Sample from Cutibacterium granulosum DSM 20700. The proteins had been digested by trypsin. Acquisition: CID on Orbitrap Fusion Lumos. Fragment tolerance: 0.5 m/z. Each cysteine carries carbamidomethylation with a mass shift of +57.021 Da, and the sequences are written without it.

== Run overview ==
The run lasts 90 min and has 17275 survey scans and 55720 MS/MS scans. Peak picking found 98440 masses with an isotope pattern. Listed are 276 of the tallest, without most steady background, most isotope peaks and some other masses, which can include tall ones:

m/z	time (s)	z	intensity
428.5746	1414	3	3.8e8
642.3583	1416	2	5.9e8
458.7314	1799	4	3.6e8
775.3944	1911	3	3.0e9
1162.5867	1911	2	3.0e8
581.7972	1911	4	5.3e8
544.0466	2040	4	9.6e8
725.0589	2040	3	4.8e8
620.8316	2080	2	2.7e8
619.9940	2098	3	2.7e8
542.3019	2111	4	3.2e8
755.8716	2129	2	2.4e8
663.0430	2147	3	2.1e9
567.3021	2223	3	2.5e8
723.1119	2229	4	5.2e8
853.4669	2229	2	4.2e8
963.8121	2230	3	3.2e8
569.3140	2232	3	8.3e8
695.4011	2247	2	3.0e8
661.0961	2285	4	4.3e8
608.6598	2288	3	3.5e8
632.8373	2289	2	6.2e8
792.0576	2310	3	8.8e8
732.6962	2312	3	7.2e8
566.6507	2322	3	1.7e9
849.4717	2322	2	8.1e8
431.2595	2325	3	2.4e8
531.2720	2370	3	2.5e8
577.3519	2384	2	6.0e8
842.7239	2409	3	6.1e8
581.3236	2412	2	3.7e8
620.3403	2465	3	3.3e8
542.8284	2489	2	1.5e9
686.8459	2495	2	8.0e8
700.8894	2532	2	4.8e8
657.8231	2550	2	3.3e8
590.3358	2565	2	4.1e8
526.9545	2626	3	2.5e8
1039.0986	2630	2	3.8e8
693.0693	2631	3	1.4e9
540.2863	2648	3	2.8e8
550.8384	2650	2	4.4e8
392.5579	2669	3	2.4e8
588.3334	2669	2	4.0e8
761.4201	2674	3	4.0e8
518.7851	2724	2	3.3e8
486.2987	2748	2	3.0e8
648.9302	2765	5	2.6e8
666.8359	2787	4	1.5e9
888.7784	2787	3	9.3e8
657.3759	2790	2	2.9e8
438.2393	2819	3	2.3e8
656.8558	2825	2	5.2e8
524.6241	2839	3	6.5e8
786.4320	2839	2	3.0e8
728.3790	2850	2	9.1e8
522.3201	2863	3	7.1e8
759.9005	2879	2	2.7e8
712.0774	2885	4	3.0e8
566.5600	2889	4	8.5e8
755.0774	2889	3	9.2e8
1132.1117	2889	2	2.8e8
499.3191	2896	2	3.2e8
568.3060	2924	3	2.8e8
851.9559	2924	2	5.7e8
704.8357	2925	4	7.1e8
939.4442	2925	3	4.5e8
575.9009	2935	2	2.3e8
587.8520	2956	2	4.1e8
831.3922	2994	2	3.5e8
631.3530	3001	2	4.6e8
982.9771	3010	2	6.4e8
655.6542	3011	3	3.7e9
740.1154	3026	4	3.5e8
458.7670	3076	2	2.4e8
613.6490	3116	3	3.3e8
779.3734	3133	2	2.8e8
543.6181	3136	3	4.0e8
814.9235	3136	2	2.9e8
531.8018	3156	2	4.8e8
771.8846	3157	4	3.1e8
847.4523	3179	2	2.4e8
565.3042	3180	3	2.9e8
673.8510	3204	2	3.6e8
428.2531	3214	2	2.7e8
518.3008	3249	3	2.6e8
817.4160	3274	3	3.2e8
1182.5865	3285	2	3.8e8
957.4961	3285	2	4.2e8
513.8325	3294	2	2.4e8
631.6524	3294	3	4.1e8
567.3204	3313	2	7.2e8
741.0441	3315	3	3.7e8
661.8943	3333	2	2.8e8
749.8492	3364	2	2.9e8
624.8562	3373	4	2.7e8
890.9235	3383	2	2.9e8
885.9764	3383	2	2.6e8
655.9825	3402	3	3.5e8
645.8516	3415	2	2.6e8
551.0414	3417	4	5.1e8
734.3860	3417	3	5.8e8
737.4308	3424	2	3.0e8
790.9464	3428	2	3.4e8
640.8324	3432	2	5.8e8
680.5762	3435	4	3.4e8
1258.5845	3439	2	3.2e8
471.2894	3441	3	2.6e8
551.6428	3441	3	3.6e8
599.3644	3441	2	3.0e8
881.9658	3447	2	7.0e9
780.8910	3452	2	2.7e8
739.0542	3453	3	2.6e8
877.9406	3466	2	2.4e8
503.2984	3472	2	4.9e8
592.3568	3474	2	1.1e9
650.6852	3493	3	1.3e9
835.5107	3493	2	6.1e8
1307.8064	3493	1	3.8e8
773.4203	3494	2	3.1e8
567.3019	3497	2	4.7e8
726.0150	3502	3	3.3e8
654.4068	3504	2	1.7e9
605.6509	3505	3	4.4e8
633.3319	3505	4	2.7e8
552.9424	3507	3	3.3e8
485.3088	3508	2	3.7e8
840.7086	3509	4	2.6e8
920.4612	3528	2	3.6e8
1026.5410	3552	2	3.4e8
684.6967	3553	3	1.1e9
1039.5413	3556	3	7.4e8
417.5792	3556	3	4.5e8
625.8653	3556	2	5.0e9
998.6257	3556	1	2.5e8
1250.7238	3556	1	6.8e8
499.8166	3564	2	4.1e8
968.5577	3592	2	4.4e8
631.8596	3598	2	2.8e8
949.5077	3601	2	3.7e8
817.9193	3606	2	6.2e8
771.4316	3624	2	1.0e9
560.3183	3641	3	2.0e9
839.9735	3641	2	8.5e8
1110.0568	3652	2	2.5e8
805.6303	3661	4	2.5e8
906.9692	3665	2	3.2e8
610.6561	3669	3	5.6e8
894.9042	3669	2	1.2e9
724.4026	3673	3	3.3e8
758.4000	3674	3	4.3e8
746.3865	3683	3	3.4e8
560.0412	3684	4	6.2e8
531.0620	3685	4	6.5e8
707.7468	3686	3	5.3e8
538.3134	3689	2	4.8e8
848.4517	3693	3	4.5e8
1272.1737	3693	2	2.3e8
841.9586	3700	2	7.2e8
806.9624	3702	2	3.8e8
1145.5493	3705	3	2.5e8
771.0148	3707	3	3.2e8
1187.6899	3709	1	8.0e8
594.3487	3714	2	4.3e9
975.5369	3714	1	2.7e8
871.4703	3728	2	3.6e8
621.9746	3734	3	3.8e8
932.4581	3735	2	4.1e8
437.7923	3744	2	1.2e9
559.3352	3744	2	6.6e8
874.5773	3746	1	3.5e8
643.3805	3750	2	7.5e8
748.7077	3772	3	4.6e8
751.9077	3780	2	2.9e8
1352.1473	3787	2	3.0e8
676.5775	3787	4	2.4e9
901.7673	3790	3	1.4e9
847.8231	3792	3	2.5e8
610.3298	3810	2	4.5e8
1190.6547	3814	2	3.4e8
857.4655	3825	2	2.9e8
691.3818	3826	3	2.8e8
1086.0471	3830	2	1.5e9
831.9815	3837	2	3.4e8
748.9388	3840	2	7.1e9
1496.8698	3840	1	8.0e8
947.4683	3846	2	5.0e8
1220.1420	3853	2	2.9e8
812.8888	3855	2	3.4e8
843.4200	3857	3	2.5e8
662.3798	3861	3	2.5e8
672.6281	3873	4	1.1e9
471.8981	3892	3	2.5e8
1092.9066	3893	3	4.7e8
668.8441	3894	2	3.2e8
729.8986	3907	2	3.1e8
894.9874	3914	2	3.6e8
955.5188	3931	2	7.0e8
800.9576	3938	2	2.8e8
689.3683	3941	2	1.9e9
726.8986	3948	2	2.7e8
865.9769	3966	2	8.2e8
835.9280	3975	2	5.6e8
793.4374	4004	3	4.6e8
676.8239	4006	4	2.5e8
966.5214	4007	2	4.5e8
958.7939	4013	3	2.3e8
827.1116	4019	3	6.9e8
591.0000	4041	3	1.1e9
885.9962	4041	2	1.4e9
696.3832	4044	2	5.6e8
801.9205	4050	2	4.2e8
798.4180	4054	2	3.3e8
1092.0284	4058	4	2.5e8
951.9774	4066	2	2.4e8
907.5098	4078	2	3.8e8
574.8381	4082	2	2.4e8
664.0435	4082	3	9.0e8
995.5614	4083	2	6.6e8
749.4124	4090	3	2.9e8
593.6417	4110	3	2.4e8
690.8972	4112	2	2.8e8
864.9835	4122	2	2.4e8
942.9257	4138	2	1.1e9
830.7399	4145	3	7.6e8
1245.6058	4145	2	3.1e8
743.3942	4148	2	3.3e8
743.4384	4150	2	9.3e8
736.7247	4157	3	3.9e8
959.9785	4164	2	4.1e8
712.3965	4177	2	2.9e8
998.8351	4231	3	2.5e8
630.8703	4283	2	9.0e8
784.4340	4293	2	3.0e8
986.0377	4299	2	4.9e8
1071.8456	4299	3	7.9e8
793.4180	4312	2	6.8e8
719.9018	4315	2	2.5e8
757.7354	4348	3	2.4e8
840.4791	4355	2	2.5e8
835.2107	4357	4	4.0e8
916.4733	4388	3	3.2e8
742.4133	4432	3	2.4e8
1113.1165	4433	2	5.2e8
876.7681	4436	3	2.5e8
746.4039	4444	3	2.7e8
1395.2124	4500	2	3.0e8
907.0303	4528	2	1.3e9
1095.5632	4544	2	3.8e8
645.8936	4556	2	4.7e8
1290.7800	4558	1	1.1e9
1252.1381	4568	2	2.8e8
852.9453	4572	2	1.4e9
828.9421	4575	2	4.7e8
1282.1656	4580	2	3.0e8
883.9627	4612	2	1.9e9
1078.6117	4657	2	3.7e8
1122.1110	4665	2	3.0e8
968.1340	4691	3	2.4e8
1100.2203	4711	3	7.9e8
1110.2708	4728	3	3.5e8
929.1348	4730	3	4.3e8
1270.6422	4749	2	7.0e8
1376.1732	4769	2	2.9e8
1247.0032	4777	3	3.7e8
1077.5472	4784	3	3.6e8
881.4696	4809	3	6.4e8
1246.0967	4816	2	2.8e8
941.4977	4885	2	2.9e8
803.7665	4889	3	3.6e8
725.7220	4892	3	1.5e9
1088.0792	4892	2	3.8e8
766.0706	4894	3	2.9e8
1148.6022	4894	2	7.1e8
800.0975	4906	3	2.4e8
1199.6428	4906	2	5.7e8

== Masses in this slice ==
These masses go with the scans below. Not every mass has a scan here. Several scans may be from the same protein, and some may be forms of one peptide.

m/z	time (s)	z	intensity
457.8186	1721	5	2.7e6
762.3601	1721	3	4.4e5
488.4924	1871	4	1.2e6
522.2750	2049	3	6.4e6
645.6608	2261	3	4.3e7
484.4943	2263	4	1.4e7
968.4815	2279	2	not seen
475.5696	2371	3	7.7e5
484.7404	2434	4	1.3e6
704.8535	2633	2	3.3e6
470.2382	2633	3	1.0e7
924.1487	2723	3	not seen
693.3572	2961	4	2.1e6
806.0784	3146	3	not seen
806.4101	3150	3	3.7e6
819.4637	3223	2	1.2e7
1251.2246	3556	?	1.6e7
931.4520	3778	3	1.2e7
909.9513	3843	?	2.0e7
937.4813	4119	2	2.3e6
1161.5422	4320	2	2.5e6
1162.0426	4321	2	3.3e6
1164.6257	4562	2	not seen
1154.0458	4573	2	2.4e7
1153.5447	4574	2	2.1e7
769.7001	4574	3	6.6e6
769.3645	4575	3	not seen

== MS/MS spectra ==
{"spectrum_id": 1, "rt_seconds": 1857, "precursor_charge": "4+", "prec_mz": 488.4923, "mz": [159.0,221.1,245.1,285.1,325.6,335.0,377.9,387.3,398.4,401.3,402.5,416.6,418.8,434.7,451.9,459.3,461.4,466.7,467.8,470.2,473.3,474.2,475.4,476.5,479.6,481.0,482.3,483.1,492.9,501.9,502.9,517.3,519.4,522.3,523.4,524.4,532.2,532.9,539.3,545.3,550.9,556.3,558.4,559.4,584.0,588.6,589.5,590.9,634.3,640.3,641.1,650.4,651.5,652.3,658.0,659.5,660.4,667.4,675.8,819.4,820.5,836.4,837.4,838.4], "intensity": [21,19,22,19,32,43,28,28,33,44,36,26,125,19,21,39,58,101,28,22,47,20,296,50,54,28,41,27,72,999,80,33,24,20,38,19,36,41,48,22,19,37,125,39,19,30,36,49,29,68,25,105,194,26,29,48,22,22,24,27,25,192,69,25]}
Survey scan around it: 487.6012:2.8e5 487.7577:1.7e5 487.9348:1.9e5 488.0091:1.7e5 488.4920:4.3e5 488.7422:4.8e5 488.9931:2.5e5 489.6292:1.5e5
Fragment assignments: 501.9 = y8++, 558.4 = y9++, 651.5 = y10++, 522.3 = b4, 650.4 = b5, 836.4 = b6, 418.8 = b6++, 475.4 = b7++, 466.7 = b7-H2O++ or b7-NH3++, 159.0 = imm W, 837.4 = b6 isotope
Best match: IM(+15.99)NFQWLPPSHYHHK, 90%
Protein: Glycosyltransferase family 1 protein (L860_04240, A0A9X5LUZ8)

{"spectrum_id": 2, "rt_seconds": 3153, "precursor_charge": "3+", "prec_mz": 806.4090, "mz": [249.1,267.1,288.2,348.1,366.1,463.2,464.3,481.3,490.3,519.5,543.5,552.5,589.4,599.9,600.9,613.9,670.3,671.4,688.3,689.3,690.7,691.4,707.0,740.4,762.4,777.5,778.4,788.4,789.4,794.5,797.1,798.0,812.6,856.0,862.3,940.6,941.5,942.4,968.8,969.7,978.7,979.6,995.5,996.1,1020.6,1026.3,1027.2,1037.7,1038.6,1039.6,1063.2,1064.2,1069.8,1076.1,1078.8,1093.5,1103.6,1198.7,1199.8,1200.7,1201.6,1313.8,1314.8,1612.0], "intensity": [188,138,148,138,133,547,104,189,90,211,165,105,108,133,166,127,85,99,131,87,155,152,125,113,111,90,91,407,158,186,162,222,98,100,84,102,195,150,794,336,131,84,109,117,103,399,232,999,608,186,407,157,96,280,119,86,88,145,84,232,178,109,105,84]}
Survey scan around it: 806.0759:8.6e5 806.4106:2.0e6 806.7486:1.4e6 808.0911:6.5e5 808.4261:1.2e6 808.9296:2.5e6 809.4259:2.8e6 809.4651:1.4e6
Fragment assignments: 941.5 = y8, 1612.0 = y14, 856.0 = y15++, 968.8 = y17++, 1026.3 = y18++, 1076.1 = y19++, 267.1 = b2, 366.1 = b3, 481.3 = b4, 1103.6 = b10, 552.5 = b10++, 690.7 = b12++, 1020.6 = y9-H2O, 249.1 = b2-H2O, 348.1 = b3-H2O, 463.2 = b4-H2O, 788.4 = b7-H2O, 543.5 = b10-H2O++, 599.9 = b11-H2O++, 464.3 = b4-H2O isotope, 789.4 = b7-H2O isotope
Best match: EHVDPEVPTVLYPSIHLN(+0.98)DNK, 50% / EHVDPEVPTVLYPSIHLNDNK picked at isotope +1, 20% / EHVDPEVPTVLYPSIHLNDN(+0.98)K, 15%
Protein: Glycosyltransferase family 1 protein (L860_04240, A0A9X5LUZ8)

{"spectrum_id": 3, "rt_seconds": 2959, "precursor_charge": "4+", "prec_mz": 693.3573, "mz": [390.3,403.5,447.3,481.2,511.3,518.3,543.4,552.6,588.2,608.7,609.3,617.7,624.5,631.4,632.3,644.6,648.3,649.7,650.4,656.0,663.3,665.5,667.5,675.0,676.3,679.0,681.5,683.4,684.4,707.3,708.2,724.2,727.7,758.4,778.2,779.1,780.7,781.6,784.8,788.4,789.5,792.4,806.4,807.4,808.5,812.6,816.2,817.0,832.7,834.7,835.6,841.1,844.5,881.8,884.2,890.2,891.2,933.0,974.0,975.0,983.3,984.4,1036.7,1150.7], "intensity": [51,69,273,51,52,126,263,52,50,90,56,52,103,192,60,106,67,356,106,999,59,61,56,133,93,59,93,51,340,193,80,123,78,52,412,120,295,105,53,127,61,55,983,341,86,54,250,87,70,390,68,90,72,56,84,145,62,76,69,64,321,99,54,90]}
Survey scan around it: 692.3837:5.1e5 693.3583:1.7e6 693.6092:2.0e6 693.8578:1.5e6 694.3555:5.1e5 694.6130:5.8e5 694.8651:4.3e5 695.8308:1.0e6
Fragment assignments: 844.5 = y7, 778.2 = y13++, 834.7 = y14++, 884.2 = y15++, 983.3 = y17++, 656.0 = y17+++, 481.2 = b4, 707.3 = b6, 806.4 = b7, 788.4 = b7-H2O, 681.5 = b12-H2O++ or b18+++, 708.2 = b6 isotope, 789.5 = b7-H2O isotope, 807.4 = b7 isotope
Best match: EHVDPEVPTVLYPSIHLNDN(+0.98)KQPK, 30% / EHVDPEVPTVLYPSIHLN(+0.98)DNKQPK, 30% / EHVDPEVPTVLYPSIHLNDNKQ(+0.98)PK, 25%
Protein: Glycosyltransferase family 1 protein (L860_04240, A0A9X5LUZ8)

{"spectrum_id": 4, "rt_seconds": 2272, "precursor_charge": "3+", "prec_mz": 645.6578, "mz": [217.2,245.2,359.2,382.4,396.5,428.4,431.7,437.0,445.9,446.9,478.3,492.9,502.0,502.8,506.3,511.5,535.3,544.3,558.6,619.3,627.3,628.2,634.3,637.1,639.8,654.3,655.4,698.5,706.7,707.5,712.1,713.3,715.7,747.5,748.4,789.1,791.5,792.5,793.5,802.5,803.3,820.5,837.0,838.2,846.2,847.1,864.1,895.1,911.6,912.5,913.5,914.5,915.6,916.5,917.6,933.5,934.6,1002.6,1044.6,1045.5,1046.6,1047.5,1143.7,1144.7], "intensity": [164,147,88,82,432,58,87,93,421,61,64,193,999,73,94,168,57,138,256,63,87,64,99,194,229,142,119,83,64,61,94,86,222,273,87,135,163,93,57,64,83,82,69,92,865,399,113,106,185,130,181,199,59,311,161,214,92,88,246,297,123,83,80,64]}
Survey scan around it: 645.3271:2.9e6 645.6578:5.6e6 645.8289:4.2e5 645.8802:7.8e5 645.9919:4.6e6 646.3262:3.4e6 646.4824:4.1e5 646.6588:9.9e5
Against scan 1, the neutral mass is about 15.99 Da lighter. Shared peaks include that scan's y8++. Moved by the same mass: that scan's b4 to 506.3, b5 to 634.3, b6 to 820.5.
Fragment assignments: 1002.6 = y8, 502.0 = y8++, 715.7 = y11++, 789.1 = y12++, 846.2 = y13++, 911.6 = y14++, 245.2 = b2, 359.2 = b3, 506.3 = b4, 634.3 = b5, 820.5 = b6, 933.5 = b7, 895.1 = b14++, 837.0 = y13-H2O++, 802.5 = b6-H2O, 803.3 = b6-NH3, 217.2 = a2, 478.3 = a4, 558.6 = y9++ or y13-H2O+++, 639.8 = precursor-H2O+++, 934.6 = b7 isotope
Best match: IMNFQWLPPSHYHHK, 99%
Protein: Glycosyltransferase family 1 protein (L860_04240, A0A9X5LUZ8)

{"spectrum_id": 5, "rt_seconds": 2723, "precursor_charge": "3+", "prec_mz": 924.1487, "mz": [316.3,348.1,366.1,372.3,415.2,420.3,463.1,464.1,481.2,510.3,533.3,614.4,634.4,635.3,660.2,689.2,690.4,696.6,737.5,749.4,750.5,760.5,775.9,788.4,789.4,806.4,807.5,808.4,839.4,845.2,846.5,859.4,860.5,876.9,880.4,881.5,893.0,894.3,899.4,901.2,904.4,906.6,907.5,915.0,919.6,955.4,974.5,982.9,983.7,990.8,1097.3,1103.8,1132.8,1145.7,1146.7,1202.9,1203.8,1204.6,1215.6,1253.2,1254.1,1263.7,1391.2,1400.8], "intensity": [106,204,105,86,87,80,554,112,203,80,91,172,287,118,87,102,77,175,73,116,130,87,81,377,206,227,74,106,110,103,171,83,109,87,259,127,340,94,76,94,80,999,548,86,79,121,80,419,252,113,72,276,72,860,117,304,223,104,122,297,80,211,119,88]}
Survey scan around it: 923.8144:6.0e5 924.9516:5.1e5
Fragment assignments: 372.3 = y3, 614.4 = y5, 696.6 = y12++, 982.9 = y17++, 1097.3 = y19++, 1145.7 = y20++, 1202.9 = y21++, 366.1 = b3, 481.2 = b4, 806.4 = b7, 839.4 = b15++, 348.1 = b3-H2O, 463.1 = b4-H2O, 788.4 = b7-H2O, 464.1 = b4-H2O isotope, 789.4 = b7-H2O isotope, 807.5 = b7 isotope
Best match: EHVDPEVPTVLYPSIHLN(+0.98)DNKQPK, 55% / EHVDPEVPTVLYPSIHLNDNKQPK picked at isotope +1, 25% / EHVDPEVPTVLYPSIHLNDN(+0.98)KQPK, 10%
Protein: Glycosyltransferase family 1 protein (L860_04240, A0A9X5LUZ8)

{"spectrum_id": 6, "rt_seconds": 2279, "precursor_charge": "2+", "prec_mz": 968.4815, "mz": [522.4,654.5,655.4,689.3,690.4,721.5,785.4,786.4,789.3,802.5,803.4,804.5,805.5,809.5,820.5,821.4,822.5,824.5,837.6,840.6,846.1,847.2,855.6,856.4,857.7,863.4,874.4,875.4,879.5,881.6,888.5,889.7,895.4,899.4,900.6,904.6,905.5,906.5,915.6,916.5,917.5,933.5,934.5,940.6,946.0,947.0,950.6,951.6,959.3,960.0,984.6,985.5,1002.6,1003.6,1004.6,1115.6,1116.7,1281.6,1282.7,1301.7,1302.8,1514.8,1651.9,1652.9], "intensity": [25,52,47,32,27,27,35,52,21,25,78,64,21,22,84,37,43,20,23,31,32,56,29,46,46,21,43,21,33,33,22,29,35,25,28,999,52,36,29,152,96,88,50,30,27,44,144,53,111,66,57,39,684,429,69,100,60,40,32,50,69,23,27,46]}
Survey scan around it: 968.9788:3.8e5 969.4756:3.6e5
Fragment assignments: 721.5 = y5, 1002.6 = y8, 1115.6 = y9, 1301.7 = y10, 846.1 = y13++, 820.5 = b6, 933.5 = b7, 1514.8 = b12, 1651.9 = b13, 888.5 = y7-NH3, 984.6 = y8-H2O, 802.5 = b6-H2O, 803.4 = b6-NH3, 916.5 = b7-NH3, 959.3 = precursor-H2O++, 821.4 = b6 isotope, 917.5 = b7-NH3 isotope, 934.5 = b7 isotope, 1003.6 = y8 isotope, 1116.7 = y9 isotope
Best match: IMNFQWLPPSHYHHK picked at isotope +1, 98%
Protein: Glycosyltransferase family 1 protein (L860_04240, A0A9X5LUZ8)

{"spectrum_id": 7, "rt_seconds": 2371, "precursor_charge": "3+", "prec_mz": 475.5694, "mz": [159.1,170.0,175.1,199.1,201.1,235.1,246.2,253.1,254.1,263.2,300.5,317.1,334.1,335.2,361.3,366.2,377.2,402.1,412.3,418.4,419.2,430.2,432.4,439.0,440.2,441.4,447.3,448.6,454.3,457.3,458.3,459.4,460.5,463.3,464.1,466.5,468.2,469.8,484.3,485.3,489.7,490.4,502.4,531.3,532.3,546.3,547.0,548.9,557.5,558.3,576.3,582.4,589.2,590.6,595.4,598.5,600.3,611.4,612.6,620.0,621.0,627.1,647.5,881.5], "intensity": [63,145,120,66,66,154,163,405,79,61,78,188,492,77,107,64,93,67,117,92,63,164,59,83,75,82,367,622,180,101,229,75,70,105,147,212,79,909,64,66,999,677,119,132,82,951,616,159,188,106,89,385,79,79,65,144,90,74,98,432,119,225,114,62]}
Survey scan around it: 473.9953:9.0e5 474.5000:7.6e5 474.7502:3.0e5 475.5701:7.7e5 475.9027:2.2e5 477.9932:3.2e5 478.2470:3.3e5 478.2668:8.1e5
Fragment assignments: 175.1 = y1, 463.3 = y3, 600.3 = y4, 881.5 = y7, 441.4 = y7++, 489.7 = y8++, 620.0 = y10++, 334.1 = b2, 447.3 = b3, 469.8 = precursor-H2O+++
Best match: WM(+15.99)IPPLAHQCR, 99%
Protein: Glycosyltransferase family 1 protein (L860_04240, A0A9X5LUZ8)

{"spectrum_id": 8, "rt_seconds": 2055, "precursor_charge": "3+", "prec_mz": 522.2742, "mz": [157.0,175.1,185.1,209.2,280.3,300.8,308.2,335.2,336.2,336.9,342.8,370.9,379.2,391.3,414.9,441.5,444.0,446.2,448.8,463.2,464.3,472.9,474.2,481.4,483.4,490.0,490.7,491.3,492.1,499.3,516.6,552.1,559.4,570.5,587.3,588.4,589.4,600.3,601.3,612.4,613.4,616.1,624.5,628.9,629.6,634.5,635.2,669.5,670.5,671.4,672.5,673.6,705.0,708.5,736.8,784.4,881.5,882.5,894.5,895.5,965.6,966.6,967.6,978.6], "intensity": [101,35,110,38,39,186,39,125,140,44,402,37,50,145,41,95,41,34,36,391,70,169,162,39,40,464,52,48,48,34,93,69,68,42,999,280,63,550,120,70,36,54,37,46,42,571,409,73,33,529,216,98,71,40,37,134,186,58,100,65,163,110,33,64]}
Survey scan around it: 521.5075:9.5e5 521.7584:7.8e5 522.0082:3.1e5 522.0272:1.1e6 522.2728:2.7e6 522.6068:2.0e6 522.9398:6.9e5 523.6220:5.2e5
Against scan 7, the neutral mass is about 140.11 Da heavier. Recurring here: that scan's y1, y3, y4, y7, y7++ and y8++. Shifted by that mass: that scan's b3 to 587.3 (b4 here).
Fragment assignments: 175.1 = y1, 335.2 = y2, 463.2 = y3, 600.3 = y4, 300.8 = y4++, 671.4 = y5, 336.2 = y5++, 784.4 = y6, 881.5 = y7, 441.5 = y7++, 978.6 = y8, 490.0 = y8++, 705.0 = y11++, 587.3 = b4, 342.8 = b5++, 391.3 = b6++, 894.5 = b7, 965.6 = b8, 483.4 = b8++, 552.1 = b9++, 616.1 = b10++, 559.4 = a4, 516.6 = precursor-H2O+++, 464.3 = y3 isotope, 588.4 = b4 isotope, 601.3 = y4 isotope, 672.5 = y5 isotope, 882.5 = y7 isotope, 895.5 = b7 isotope, 966.6 = b8 isotope
Best match: RWMIPPLAHQCR, 99%
Protein: Glycosyltransferase family 1 protein (L860_04240, A0A9X5LUZ8)

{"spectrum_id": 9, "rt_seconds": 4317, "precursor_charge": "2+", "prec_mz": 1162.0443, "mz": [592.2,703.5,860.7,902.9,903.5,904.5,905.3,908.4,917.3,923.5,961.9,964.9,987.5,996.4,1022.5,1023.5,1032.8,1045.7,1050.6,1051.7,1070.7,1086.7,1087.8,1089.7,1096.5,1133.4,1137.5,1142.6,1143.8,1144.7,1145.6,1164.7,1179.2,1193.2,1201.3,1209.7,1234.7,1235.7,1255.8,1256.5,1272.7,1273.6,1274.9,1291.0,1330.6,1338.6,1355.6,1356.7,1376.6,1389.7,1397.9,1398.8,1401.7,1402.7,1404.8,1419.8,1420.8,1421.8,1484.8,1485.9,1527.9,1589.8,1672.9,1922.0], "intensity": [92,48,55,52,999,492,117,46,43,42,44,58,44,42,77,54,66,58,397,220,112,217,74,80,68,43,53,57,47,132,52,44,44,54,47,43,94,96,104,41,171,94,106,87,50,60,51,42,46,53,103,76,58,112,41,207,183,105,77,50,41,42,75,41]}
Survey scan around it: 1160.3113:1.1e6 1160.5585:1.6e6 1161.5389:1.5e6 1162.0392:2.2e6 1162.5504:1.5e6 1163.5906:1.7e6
Fragment assignments: 592.2 = y5, 903.5 = y8, 1050.6 = y9, 1234.7 = y11, 1397.9 = y12, 1484.8 = y13, 1672.9 = y15, 1272.7 = b12, 1419.8 = b13, 908.4 = b9-NH3, 1070.7 = b10-H2O, 1142.6 = b11-NH3, 1255.8 = b12-NH3, 1401.7 = b13-H2O, 1402.7 = b13-NH3, 904.5 = y8 isotope, 1051.7 = y9 isotope, 1143.8 = b11-NH3 isotope, 1273.6 = b12 isotope, 1398.8 = y12 isotope, 1420.8 = b13 isotope, 1485.9 = y13 isotope
Best match: VNFAAM(+15.99)GMSYALFPTLCAGER picked at isotope +1, 65% / VNFAAMGM(+15.99)SYALFPTLCAGER picked at isotope +1, 25%
Protein: Glycosyltransferase family 1 protein (L860_04240, A0A9X5LUZ8)

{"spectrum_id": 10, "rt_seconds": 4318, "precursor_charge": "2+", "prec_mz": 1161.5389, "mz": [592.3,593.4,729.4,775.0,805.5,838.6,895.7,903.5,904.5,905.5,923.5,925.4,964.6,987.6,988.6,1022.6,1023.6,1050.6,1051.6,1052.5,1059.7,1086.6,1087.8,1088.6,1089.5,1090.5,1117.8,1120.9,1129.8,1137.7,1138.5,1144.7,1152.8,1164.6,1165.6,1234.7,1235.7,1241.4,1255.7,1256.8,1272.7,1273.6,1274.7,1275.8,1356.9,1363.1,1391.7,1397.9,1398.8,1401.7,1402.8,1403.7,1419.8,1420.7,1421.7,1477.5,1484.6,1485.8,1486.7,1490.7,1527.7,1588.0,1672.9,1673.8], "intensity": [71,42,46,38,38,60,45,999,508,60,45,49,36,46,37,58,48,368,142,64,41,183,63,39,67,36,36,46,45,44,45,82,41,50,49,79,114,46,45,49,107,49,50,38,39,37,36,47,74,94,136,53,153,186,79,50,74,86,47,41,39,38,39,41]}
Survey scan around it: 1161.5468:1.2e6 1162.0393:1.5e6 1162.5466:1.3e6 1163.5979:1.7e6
Fragment assignments: 592.3 = y5, 903.5 = y8, 1050.6 = y9, 1234.7 = y11, 1397.9 = y12, 1672.9 = y15, 925.4 = b9, 1088.6 = b10, 1272.7 = b12, 1419.8 = b13, 1401.7 = b13-H2O, 1402.8 = b13-NH3, 904.5 = y8 isotope, 1051.6 = y9 isotope, 1273.6 = b12 isotope, 1403.7 = b13-NH3 isotope, 1673.8 = y15 isotope
Best match: VNFAAM(+15.99)GMSYALFPTLCAGER, 65% / VNFAAMGM(+15.99)SYALFPTLCAGER, 25%
Protein: Glycosyltransferase family 1 protein (L860_04240, A0A9X5LUZ8)

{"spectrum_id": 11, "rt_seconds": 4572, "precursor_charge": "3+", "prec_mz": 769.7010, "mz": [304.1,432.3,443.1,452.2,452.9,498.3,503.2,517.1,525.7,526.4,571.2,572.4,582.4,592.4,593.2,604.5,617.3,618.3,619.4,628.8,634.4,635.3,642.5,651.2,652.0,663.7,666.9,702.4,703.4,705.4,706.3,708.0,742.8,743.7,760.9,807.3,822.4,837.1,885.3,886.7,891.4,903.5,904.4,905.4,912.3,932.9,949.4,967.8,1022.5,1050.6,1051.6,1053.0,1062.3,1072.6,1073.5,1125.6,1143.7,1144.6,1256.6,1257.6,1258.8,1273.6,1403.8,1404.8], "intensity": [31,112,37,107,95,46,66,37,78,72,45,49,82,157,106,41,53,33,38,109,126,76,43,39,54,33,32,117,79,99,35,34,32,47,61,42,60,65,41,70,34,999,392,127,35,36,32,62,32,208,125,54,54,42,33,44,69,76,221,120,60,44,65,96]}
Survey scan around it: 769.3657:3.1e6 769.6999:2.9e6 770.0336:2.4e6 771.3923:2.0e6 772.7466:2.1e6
Fragment assignments: 304.1 = y2, 592.4 = y5, 705.4 = y6, 903.5 = y8, 452.2 = y8++, 1050.6 = y9, 582.4 = y10++, 837.1 = y15++, 503.2 = b5, 634.4 = b6, 822.4 = b8, 1072.6 = b10, 572.4 = b11++, 1256.6 = b12, 628.8 = b12++, 1403.8 = b13, 702.4 = b13++, 617.3 = b6-NH3, 891.4 = b9-H2O, 1125.6 = b11-H2O, 432.3 = y4 or b4, 706.3 = y6 isotope, 904.4 = y8 isotope, 1051.6 = y9 isotope, 1073.5 = b10 isotope, 1257.6 = b12 isotope
Best match: VNFAAMGMSYALFPTLCAGER picked at isotope +1, 99%
Protein: Glycosyltransferase family 1 protein (L860_04240, A0A9X5LUZ8)

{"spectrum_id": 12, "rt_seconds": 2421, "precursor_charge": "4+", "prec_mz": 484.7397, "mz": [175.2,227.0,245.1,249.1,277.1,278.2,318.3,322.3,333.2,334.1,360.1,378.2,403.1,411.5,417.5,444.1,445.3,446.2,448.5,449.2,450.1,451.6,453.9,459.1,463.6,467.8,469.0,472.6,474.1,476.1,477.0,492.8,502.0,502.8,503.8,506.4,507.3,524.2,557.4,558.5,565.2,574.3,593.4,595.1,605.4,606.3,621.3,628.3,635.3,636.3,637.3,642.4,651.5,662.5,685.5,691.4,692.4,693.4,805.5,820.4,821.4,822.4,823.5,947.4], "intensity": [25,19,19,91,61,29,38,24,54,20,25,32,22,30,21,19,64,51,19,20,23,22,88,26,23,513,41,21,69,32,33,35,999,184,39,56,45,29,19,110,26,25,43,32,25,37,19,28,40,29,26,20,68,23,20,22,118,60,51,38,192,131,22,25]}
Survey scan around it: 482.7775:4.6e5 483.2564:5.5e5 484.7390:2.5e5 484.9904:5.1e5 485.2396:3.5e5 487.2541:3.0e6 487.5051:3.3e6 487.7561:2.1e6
Against scan 1, the neutral mass is about 15.01 Da lighter. The peaks in common include scan 1's y8++, y9++ and y10++. Shifted by that mass, divided by the ion's charge: scan 1's b5 to 635.3, b6 to 821.4, b7++ to 467.8.
Fragment assignments: 502.0 = y8++, 558.5 = y9++, 651.5 = y10++, 245.1 = b2, 360.1 = b3, 635.3 = b5, 821.4 = b6, 467.8 = b7++, 822.4 = b6 isotope
Best match: IMN(+0.98)FQWLPPSHYHHK, 80% / IMNFQ(+0.98)WLPPSHYHHK, 5%
Protein: Glycosyltransferase family 1 protein (L860_04240, A0A9X5LUZ8)

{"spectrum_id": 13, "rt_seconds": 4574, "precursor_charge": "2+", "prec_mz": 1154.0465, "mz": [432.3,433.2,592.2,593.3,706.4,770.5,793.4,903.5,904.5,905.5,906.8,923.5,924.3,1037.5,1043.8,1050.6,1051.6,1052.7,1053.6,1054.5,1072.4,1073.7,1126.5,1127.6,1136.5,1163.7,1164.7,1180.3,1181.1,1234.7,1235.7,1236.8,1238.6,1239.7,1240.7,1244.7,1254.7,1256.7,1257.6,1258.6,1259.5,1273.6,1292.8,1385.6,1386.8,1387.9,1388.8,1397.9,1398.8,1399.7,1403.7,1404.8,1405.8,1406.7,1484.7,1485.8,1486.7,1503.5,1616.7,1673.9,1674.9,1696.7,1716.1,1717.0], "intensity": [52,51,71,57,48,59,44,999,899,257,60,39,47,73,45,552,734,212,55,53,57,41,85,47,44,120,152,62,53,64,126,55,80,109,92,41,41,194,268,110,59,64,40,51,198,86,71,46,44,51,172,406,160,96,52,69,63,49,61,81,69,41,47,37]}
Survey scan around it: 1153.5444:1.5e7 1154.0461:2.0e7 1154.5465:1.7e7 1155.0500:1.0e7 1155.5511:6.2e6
Fragment assignments: 592.2 = y5, 903.5 = y8, 1050.6 = y9, 1163.7 = y10, 1234.7 = y11, 1484.7 = y13, 1072.4 = b10, 1256.7 = b12, 1403.7 = b13, 1126.5 = b11-NH3, 1238.6 = b12-H2O, 1239.7 = b12-NH3, 1386.8 = b13-NH3, 1127.6 = b11-NH3 isotope, 1240.7 = b12-NH3 isotope, 1387.9 = b13-NH3 isotope
Best match: VNFAAMGMSYALFPTLCAGER picked at isotope +1, 90%
Protein: Glycosyltransferase family 1 protein (L860_04240, A0A9X5LUZ8)

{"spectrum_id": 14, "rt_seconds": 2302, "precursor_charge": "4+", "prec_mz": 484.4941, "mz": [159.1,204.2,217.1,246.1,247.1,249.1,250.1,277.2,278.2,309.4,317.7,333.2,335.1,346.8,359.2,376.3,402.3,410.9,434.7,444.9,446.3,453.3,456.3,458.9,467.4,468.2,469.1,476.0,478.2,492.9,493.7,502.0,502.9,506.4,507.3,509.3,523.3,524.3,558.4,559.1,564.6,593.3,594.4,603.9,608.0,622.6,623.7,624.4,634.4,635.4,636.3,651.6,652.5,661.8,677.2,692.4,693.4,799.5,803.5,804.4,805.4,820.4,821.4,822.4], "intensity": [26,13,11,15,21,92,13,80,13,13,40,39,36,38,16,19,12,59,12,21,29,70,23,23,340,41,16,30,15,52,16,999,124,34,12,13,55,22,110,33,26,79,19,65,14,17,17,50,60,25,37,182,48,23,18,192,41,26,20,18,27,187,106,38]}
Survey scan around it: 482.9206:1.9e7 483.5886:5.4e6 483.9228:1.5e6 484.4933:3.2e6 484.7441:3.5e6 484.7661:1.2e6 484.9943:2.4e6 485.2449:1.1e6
Same neutral mass as scan 4, in a different charge state. Recurring here: that scan's b4, b5, b6 and y8++.
Fragment assignments: 453.3 = y7++, 502.0 = y8++, 558.4 = y9++, 651.6 = y10++, 506.4 = b4, 634.4 = b5, 820.4 = b6, 467.4 = b7++, 803.5 = b6-NH3, 159.1 = imm W, 507.3 = b4 isotope, 635.4 = b5 isotope, 821.4 = b6 isotope
Best match: IMNFQWLPPSHYHHK, 99%
Protein: Glycosyltransferase family 1 protein (L860_04240, A0A9X5LUZ8)

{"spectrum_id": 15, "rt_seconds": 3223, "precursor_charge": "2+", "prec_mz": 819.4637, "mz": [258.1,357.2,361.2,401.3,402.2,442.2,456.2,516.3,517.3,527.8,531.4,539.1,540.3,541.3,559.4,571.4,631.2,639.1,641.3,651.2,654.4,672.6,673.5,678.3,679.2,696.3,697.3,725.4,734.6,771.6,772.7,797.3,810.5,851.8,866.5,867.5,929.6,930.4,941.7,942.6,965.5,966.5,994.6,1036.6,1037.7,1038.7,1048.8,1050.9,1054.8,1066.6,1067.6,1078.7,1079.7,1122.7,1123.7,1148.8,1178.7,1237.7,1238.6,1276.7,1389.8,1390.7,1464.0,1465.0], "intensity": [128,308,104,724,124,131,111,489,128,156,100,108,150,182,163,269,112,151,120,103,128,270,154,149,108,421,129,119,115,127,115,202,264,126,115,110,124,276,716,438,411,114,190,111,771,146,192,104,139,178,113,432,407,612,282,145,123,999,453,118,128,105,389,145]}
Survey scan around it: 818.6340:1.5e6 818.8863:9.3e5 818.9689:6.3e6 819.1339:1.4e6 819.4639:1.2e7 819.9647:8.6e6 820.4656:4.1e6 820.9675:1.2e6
Fragment assignments: 401.3 = y3, 516.3 = y4, 631.2 = y5, 527.8 = y9++, 641.3 = y11++, 734.6 = y12++, 357.2 = b3, 456.2 = b4, 1122.7 = b10, 1237.7 = b11, 1464.0 = b13, 1036.6 = y9-H2O, 810.5 = precursor-H2O++, 402.2 = y3 isotope, 517.3 = y4 isotope, 1123.7 = b10 isotope, 1238.6 = b11 isotope, 1465.0 = b13 isotope
Best match: VAWVQPGIRDDLLR, 95%
Protein: Glycosyltransferase family 1 protein (L860_04240, A0A9X5LUZ8)

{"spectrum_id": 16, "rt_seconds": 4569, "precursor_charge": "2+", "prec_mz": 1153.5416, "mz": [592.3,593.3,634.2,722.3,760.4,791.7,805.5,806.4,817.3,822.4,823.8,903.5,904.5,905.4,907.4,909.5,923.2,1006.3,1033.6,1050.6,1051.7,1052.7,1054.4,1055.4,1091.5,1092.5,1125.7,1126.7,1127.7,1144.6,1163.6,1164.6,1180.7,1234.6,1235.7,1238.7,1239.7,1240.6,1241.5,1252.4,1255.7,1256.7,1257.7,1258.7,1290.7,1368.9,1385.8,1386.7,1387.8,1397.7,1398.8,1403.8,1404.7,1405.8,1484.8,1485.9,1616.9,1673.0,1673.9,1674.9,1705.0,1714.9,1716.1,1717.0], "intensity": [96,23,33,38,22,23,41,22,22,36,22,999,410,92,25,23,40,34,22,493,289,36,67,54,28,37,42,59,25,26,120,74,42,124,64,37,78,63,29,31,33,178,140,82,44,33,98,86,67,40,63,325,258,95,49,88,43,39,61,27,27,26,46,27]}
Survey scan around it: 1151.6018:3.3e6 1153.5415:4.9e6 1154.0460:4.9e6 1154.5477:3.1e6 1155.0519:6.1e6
Fragment assignments: 592.3 = y5, 806.4 = y7, 903.5 = y8, 1050.6 = y9, 1163.6 = y10, 1234.6 = y11, 1397.7 = y12, 1484.8 = y13, 1673.0 = y15, 634.2 = b6, 822.4 = b8, 909.5 = b9, 1256.7 = b12, 1403.8 = b13, 1714.9 = b16, 805.5 = b8-NH3, 1054.4 = b10-H2O, 1238.7 = b12-H2O, 1239.7 = b12-NH3, 1385.8 = b13-H2O, 1144.6 = precursor-H2O++, 593.3 = y5 isotope, 904.5 = y8 isotope, 1051.7 = y9 isotope, 1164.6 = y10 isotope, 1235.7 = y11 isotope, 1240.6 = b12-NH3 isotope, 1257.7 = b12 isotope, 1386.7 = b13-H2O isotope, 1404.7 = b13 isotope
Best match: VNFAAMGMSYALFPTLCAGER, 90%
Protein: Glycosyltransferase family 1 protein (L860_04240, A0A9X5LUZ8)

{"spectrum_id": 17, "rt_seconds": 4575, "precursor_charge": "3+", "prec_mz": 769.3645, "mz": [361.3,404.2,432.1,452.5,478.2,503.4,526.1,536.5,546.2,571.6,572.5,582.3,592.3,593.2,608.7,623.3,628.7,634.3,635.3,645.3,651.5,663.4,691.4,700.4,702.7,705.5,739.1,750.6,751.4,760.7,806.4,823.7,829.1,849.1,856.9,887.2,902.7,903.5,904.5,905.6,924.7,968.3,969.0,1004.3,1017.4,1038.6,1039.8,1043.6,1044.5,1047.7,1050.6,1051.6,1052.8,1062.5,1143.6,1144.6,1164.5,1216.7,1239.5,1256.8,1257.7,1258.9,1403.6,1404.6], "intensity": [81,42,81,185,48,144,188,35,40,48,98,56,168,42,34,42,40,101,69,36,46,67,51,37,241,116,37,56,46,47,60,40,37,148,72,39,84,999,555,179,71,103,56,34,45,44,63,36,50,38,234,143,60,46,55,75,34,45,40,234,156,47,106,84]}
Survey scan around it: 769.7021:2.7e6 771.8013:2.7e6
The same neutral mass as scan 16, in a different charge state and at about the same time. Recurring here: that scan's b6, b12, b13, y5, y7, y8 and y9.
Fragment assignments: 592.3 = y5, 705.5 = y6, 806.4 = y7, 903.5 = y8, 452.5 = y8++, 1050.6 = y9, 526.1 = y9++, 582.3 = y10++, 902.7 = y16++, 503.4 = b5, 634.3 = b6, 691.4 = b7, 1143.6 = b11, 572.5 = b11++, 1256.8 = b12, 1403.6 = b13, 702.7 = b13++, 849.1 = b16-H2O++, 361.3 = y3 or b3, 432.1 = y4 or b4, 593.2 = y5 isotope, 904.5 = y8 isotope, 1051.6 = y9 isotope, 1257.7 = b12 isotope, 1404.6 = b13 isotope
Best match: VNFAAMGMSYALFPTLCAGER, 99%
Protein: Glycosyltransferase family 1 protein (L860_04240, A0A9X5LUZ8)

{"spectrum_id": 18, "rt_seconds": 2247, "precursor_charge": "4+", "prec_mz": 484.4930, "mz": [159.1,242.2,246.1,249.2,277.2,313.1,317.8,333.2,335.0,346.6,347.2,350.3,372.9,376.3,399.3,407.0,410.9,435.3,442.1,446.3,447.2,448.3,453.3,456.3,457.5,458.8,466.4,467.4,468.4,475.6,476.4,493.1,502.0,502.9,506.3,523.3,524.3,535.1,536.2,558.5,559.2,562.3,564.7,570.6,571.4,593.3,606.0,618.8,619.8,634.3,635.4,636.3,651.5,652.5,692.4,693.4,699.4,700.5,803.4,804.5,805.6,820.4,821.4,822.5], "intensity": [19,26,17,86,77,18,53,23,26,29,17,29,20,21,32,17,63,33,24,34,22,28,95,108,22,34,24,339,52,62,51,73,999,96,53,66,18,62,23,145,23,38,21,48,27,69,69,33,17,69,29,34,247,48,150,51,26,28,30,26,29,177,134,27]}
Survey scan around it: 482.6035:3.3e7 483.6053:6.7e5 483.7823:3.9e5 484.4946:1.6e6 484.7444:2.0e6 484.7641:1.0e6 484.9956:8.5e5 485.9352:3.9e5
Same precursor as scan 14. Recurring here: scan 14's b4, b5, b6, b7++, y7++, y8++, y9++ and y10++.
Fragment assignments: 453.3 = y7++, 502.0 = y8++, 558.5 = y9++, 651.5 = y10++, 506.3 = b4, 634.3 = b5, 820.4 = b6, 467.4 = b7++, 635.4 = b5 isotope
Best match: IMNFQWLPPSHYHHK, 90%
Protein: Glycosyltransferase family 1 protein (L860_04240, A0A9X5LUZ8)

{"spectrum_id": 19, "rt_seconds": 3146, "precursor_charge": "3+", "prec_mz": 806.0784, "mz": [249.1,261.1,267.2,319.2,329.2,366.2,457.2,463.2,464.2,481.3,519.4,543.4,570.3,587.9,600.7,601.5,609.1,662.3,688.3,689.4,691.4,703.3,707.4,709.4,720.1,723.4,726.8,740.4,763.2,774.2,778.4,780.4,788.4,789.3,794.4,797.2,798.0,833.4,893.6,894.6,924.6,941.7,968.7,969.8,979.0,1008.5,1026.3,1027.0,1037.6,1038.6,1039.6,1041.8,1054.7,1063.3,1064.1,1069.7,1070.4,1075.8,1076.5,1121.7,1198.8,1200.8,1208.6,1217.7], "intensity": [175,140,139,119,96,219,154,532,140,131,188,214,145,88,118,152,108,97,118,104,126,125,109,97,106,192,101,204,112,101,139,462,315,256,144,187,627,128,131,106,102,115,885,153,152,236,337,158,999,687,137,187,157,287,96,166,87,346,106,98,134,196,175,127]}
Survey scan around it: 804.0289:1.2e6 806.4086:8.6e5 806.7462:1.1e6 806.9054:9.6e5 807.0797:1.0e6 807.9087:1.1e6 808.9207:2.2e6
Fragment assignments: 261.1 = y2, 740.4 = y6, 1037.6 = y9, 519.4 = y9++, 1200.8 = y10, 968.7 = y17++, 1026.3 = y18++, 1075.8 = y19++, 267.2 = b2, 366.2 = b3, 481.3 = b4, 707.4 = b6, 609.1 = b11++, 723.4 = y6-NH3, 249.1 = b2-H2O, 463.2 = b4-H2O, 788.4 = b7-H2O, 543.4 = b10-H2O++, 1069.7 = b19-H2O++, 464.2 = b4-H2O isotope, 1038.6 = y9 isotope
Best match: EHVDPEVPTVLYPSIHLNDNK, 90%
Protein: Glycosyltransferase family 1 protein (L860_04240, A0A9X5LUZ8)

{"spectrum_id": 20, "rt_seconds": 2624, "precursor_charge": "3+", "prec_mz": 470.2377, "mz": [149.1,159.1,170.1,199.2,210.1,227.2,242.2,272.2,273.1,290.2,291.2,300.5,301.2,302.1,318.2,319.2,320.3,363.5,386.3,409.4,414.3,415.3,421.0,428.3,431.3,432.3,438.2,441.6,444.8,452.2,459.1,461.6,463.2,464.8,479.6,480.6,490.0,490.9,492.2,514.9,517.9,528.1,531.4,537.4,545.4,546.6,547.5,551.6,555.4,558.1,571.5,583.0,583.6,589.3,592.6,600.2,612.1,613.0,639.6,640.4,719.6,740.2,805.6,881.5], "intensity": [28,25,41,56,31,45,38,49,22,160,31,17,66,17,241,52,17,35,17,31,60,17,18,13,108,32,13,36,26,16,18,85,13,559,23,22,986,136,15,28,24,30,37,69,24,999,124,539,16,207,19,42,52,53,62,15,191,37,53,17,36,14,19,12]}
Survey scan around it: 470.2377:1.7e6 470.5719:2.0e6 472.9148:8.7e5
Compared with scan 7, this peptide measures about 16.00 Da lighter. Shared peaks include scan 7's y8++. Shifted by that mass, divided by the ion's charge: that scan's b2 to 318.2, b3 to 431.3, y10++ to 612.1.
Fragment assignments: 490.0 = y8++, 546.6 = y9++, 612.1 = y10++, 318.2 = b2, 431.3 = b3, 290.2 = a2, 432.3 = b3 isotope
Best match: WMIPPLAHQCR, 99%
Protein: Glycosyltransferase family 1 protein (L860_04240, A0A9X5LUZ8)

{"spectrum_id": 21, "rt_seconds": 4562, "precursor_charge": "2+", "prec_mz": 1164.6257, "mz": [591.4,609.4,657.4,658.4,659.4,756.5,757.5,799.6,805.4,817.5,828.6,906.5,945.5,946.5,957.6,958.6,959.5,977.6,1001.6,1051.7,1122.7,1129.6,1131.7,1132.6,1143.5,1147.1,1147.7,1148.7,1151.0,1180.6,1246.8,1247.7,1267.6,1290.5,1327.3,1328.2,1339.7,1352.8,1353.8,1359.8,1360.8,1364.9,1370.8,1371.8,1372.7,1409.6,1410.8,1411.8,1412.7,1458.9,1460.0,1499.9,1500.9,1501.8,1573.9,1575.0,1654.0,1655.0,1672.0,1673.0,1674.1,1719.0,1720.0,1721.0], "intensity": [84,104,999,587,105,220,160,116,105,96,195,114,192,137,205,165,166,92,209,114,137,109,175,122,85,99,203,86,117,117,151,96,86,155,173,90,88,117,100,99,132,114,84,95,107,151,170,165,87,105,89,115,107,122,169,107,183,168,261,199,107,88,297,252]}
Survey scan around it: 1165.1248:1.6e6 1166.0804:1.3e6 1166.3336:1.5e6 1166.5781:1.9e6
Fragment assignments: 817.5 = y6, 945.5 = y8, 1131.7 = y10, 1246.8 = y11, 1359.8 = y12, 1458.9 = y13, 1573.9 = y14, 957.6 = y17++, 799.6 = y6-H2O, 946.5 = y8 isotope, 1132.6 = y10 isotope, 1247.7 = y11 isotope, 1460.0 = y13 isotope, 1575.0 = y14 isotope
Best match: STLLINLDVIDSVGAFQVMHR, 90%
Protein: Glycosyltransferase family 1 protein (L860_04240, A0A9X5LUZ8)

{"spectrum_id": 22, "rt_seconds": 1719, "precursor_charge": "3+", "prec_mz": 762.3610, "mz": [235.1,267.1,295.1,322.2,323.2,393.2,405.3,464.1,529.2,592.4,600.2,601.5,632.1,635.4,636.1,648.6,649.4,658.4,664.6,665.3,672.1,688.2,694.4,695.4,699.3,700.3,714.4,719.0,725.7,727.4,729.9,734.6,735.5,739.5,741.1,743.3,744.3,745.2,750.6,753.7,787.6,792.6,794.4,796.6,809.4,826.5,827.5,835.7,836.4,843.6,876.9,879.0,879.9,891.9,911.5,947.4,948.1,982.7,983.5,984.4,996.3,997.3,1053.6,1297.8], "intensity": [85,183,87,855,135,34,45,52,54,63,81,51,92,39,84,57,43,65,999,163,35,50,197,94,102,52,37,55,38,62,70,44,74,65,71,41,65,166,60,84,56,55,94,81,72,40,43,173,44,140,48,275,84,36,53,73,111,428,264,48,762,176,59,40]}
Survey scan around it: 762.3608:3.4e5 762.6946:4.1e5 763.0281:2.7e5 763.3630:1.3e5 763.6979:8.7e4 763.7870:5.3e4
Fragment assignments: 322.2 = y2, 694.4 = y5, 809.4 = y6, 405.3 = y6++, 843.6 = y14++, 879.0 = y15++, 947.4 = y16++, 632.1 = y16+++, 996.3 = y17++, 664.6 = y17+++, 295.1 = b2, 529.2 = b4, 600.2 = b5, 699.3 = b6, 911.5 = b8, 796.6 = b14++, 982.7 = b17++, 729.9 = b13-H2O++, 267.1 = a2, 695.4 = y5 isotope, 700.3 = b6 isotope
Best match: MYPHAVIVGHENKDCPDFR, 95%
Protein: Glycosyltransferase family 1 protein (L860_04240, A0A9X5LUZ8)

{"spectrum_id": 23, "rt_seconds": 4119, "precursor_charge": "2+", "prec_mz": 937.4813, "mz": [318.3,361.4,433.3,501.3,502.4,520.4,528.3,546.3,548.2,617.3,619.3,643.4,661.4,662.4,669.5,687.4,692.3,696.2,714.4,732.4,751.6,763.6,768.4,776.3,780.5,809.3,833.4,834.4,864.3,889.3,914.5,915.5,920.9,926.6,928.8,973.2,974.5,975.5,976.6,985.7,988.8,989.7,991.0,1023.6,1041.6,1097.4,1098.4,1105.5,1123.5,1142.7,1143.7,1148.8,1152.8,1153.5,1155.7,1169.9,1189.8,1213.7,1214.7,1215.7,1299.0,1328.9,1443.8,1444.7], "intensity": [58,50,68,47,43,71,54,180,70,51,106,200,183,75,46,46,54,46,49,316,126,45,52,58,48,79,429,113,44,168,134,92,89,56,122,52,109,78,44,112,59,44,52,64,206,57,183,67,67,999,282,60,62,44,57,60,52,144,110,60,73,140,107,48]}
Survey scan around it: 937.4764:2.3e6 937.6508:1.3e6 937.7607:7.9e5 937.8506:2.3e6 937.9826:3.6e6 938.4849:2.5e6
Fragment assignments: 361.4 = y3, 776.3 = y7, 833.4 = y8, 1142.7 = y11, 1328.9 = y13, 1443.8 = y14, 318.3 = b3, 732.4 = b7, 1041.6 = b10, 714.4 = b7-H2O, 1023.6 = b10-H2O, 546.3 = y5 or b5, 643.4 = b6-H2O or y6-H2O, 661.4 = b6 or y6, 914.5 = y9-H2O or a9, 1213.7 = y12 or b12, 928.8 = precursor-H2O++, 834.4 = y8 isotope, 1143.7 = y11 isotope, 1444.7 = y14 isotope
Best match: LGFLDDAPIVGDDGQLTK, 99%
Protein: Glycosyltransferase family 1 protein (L860_04240, A0A9X5LUZ8)

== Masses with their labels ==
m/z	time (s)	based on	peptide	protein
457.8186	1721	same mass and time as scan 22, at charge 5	MYPHAVIVGHENKDCPDFR	Glycosyltransferase family 1 protein (A0A9X5LUZ8)
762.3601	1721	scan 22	MYPHAVIVGHENKDCPDFR	Glycosyltransferase family 1 protein (A0A9X5LUZ8)
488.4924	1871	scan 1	IM(+15.99)NFQWLPPSHYHHK	Glycosyltransferase family 1 protein (A0A9X5LUZ8)
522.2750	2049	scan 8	RWMIPPLAHQCR	Glycosyltransferase family 1 protein (A0A9X5LUZ8)
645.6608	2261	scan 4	IMNFQWLPPSHYHHK	Glycosyltransferase family 1 protein (A0A9X5LUZ8)
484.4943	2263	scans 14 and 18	IMNFQWLPPSHYHHK	Glycosyltransferase family 1 protein (A0A9X5LUZ8)
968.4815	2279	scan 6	IMNFQWLPPSHYHHK picked at isotope +1	Glycosyltransferase family 1 protein (A0A9X5LUZ8)
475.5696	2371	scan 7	WM(+15.99)IPPLAHQCR	Glycosyltransferase family 1 protein (A0A9X5LUZ8)
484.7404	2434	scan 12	IMN(+0.98)FQWLPPSHYHHK (site uncertain)	Glycosyltransferase family 1 protein (A0A9X5LUZ8)
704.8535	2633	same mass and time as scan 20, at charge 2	WMIPPLAHQCR	Glycosyltransferase family 1 protein (A0A9X5LUZ8)
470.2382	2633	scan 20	WMIPPLAHQCR	Glycosyltransferase family 1 protein (A0A9X5LUZ8)
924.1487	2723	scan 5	EHVDPEVPTVLYPSIHLN(+0.98)DNKQPK (uncertain)	Glycosyltransferase family 1 protein (A0A9X5LUZ8)
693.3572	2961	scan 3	EHVDPEVPTVLYPSIHLNDN(+0.98)KQPK (site uncertain)	Glycosyltransferase family 1 protein (A0A9X5LUZ8)
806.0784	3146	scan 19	EHVDPEVPTVLYPSIHLNDNK	Glycosyltransferase family 1 protein (A0A9X5LUZ8)
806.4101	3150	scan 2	EHVDPEVPTVLYPSIHLN(+0.98)DNK (uncertain)	Glycosyltransferase family 1 protein (A0A9X5LUZ8)
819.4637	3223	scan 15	VAWVQPGIRDDLLR	Glycosyltransferase family 1 protein (A0A9X5LUZ8)
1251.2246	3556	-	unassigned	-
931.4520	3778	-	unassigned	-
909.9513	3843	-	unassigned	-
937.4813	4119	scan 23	LGFLDDAPIVGDDGQLTK	Glycosyltransferase family 1 protein (A0A9X5LUZ8)
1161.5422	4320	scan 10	VNFAAM(+15.99)GMSYALFPTLCAGER (site uncertain)	Glycosyltransferase family 1 protein (A0A9X5LUZ8)
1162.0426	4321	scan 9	VNFAAM(+15.99)GMSYALFPTLCAGER picked at isotope +1 (site uncertain)	Glycosyltransferase family 1 protein (A0A9X5LUZ8)
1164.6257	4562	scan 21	STLLINLDVIDSVGAFQVMHR	Glycosyltransferase family 1 protein (A0A9X5LUZ8)
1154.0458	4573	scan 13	VNFAAMGMSYALFPTLCAGER picked at isotope +1	Glycosyltransferase family 1 protein (A0A9X5LUZ8)
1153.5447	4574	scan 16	VNFAAMGMSYALFPTLCAGER	Glycosyltransferase family 1 protein (A0A9X5LUZ8)
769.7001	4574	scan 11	VNFAAMGMSYALFPTLCAGER picked at isotope +1	Glycosyltransferase family 1 protein (A0A9X5LUZ8)
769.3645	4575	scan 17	VNFAAMGMSYALFPTLCAGER	Glycosyltransferase family 1 protein (A0A9X5LUZ8)

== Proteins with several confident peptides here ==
- Scans 1, 2, 3, 4, 5, 6, 7, 8, 9, 10, 11, 12, 13, 14, 15, 16, 17, 18, 19, 20, 21, 22 and 23: 10 peptides of Glycosyltransferase family 1 protein (L860_04240, A0A9X5LUZ8). These scans cover residues 7-24, 38-56, 67-87, 94-129 and 140-189 of its 357 residues.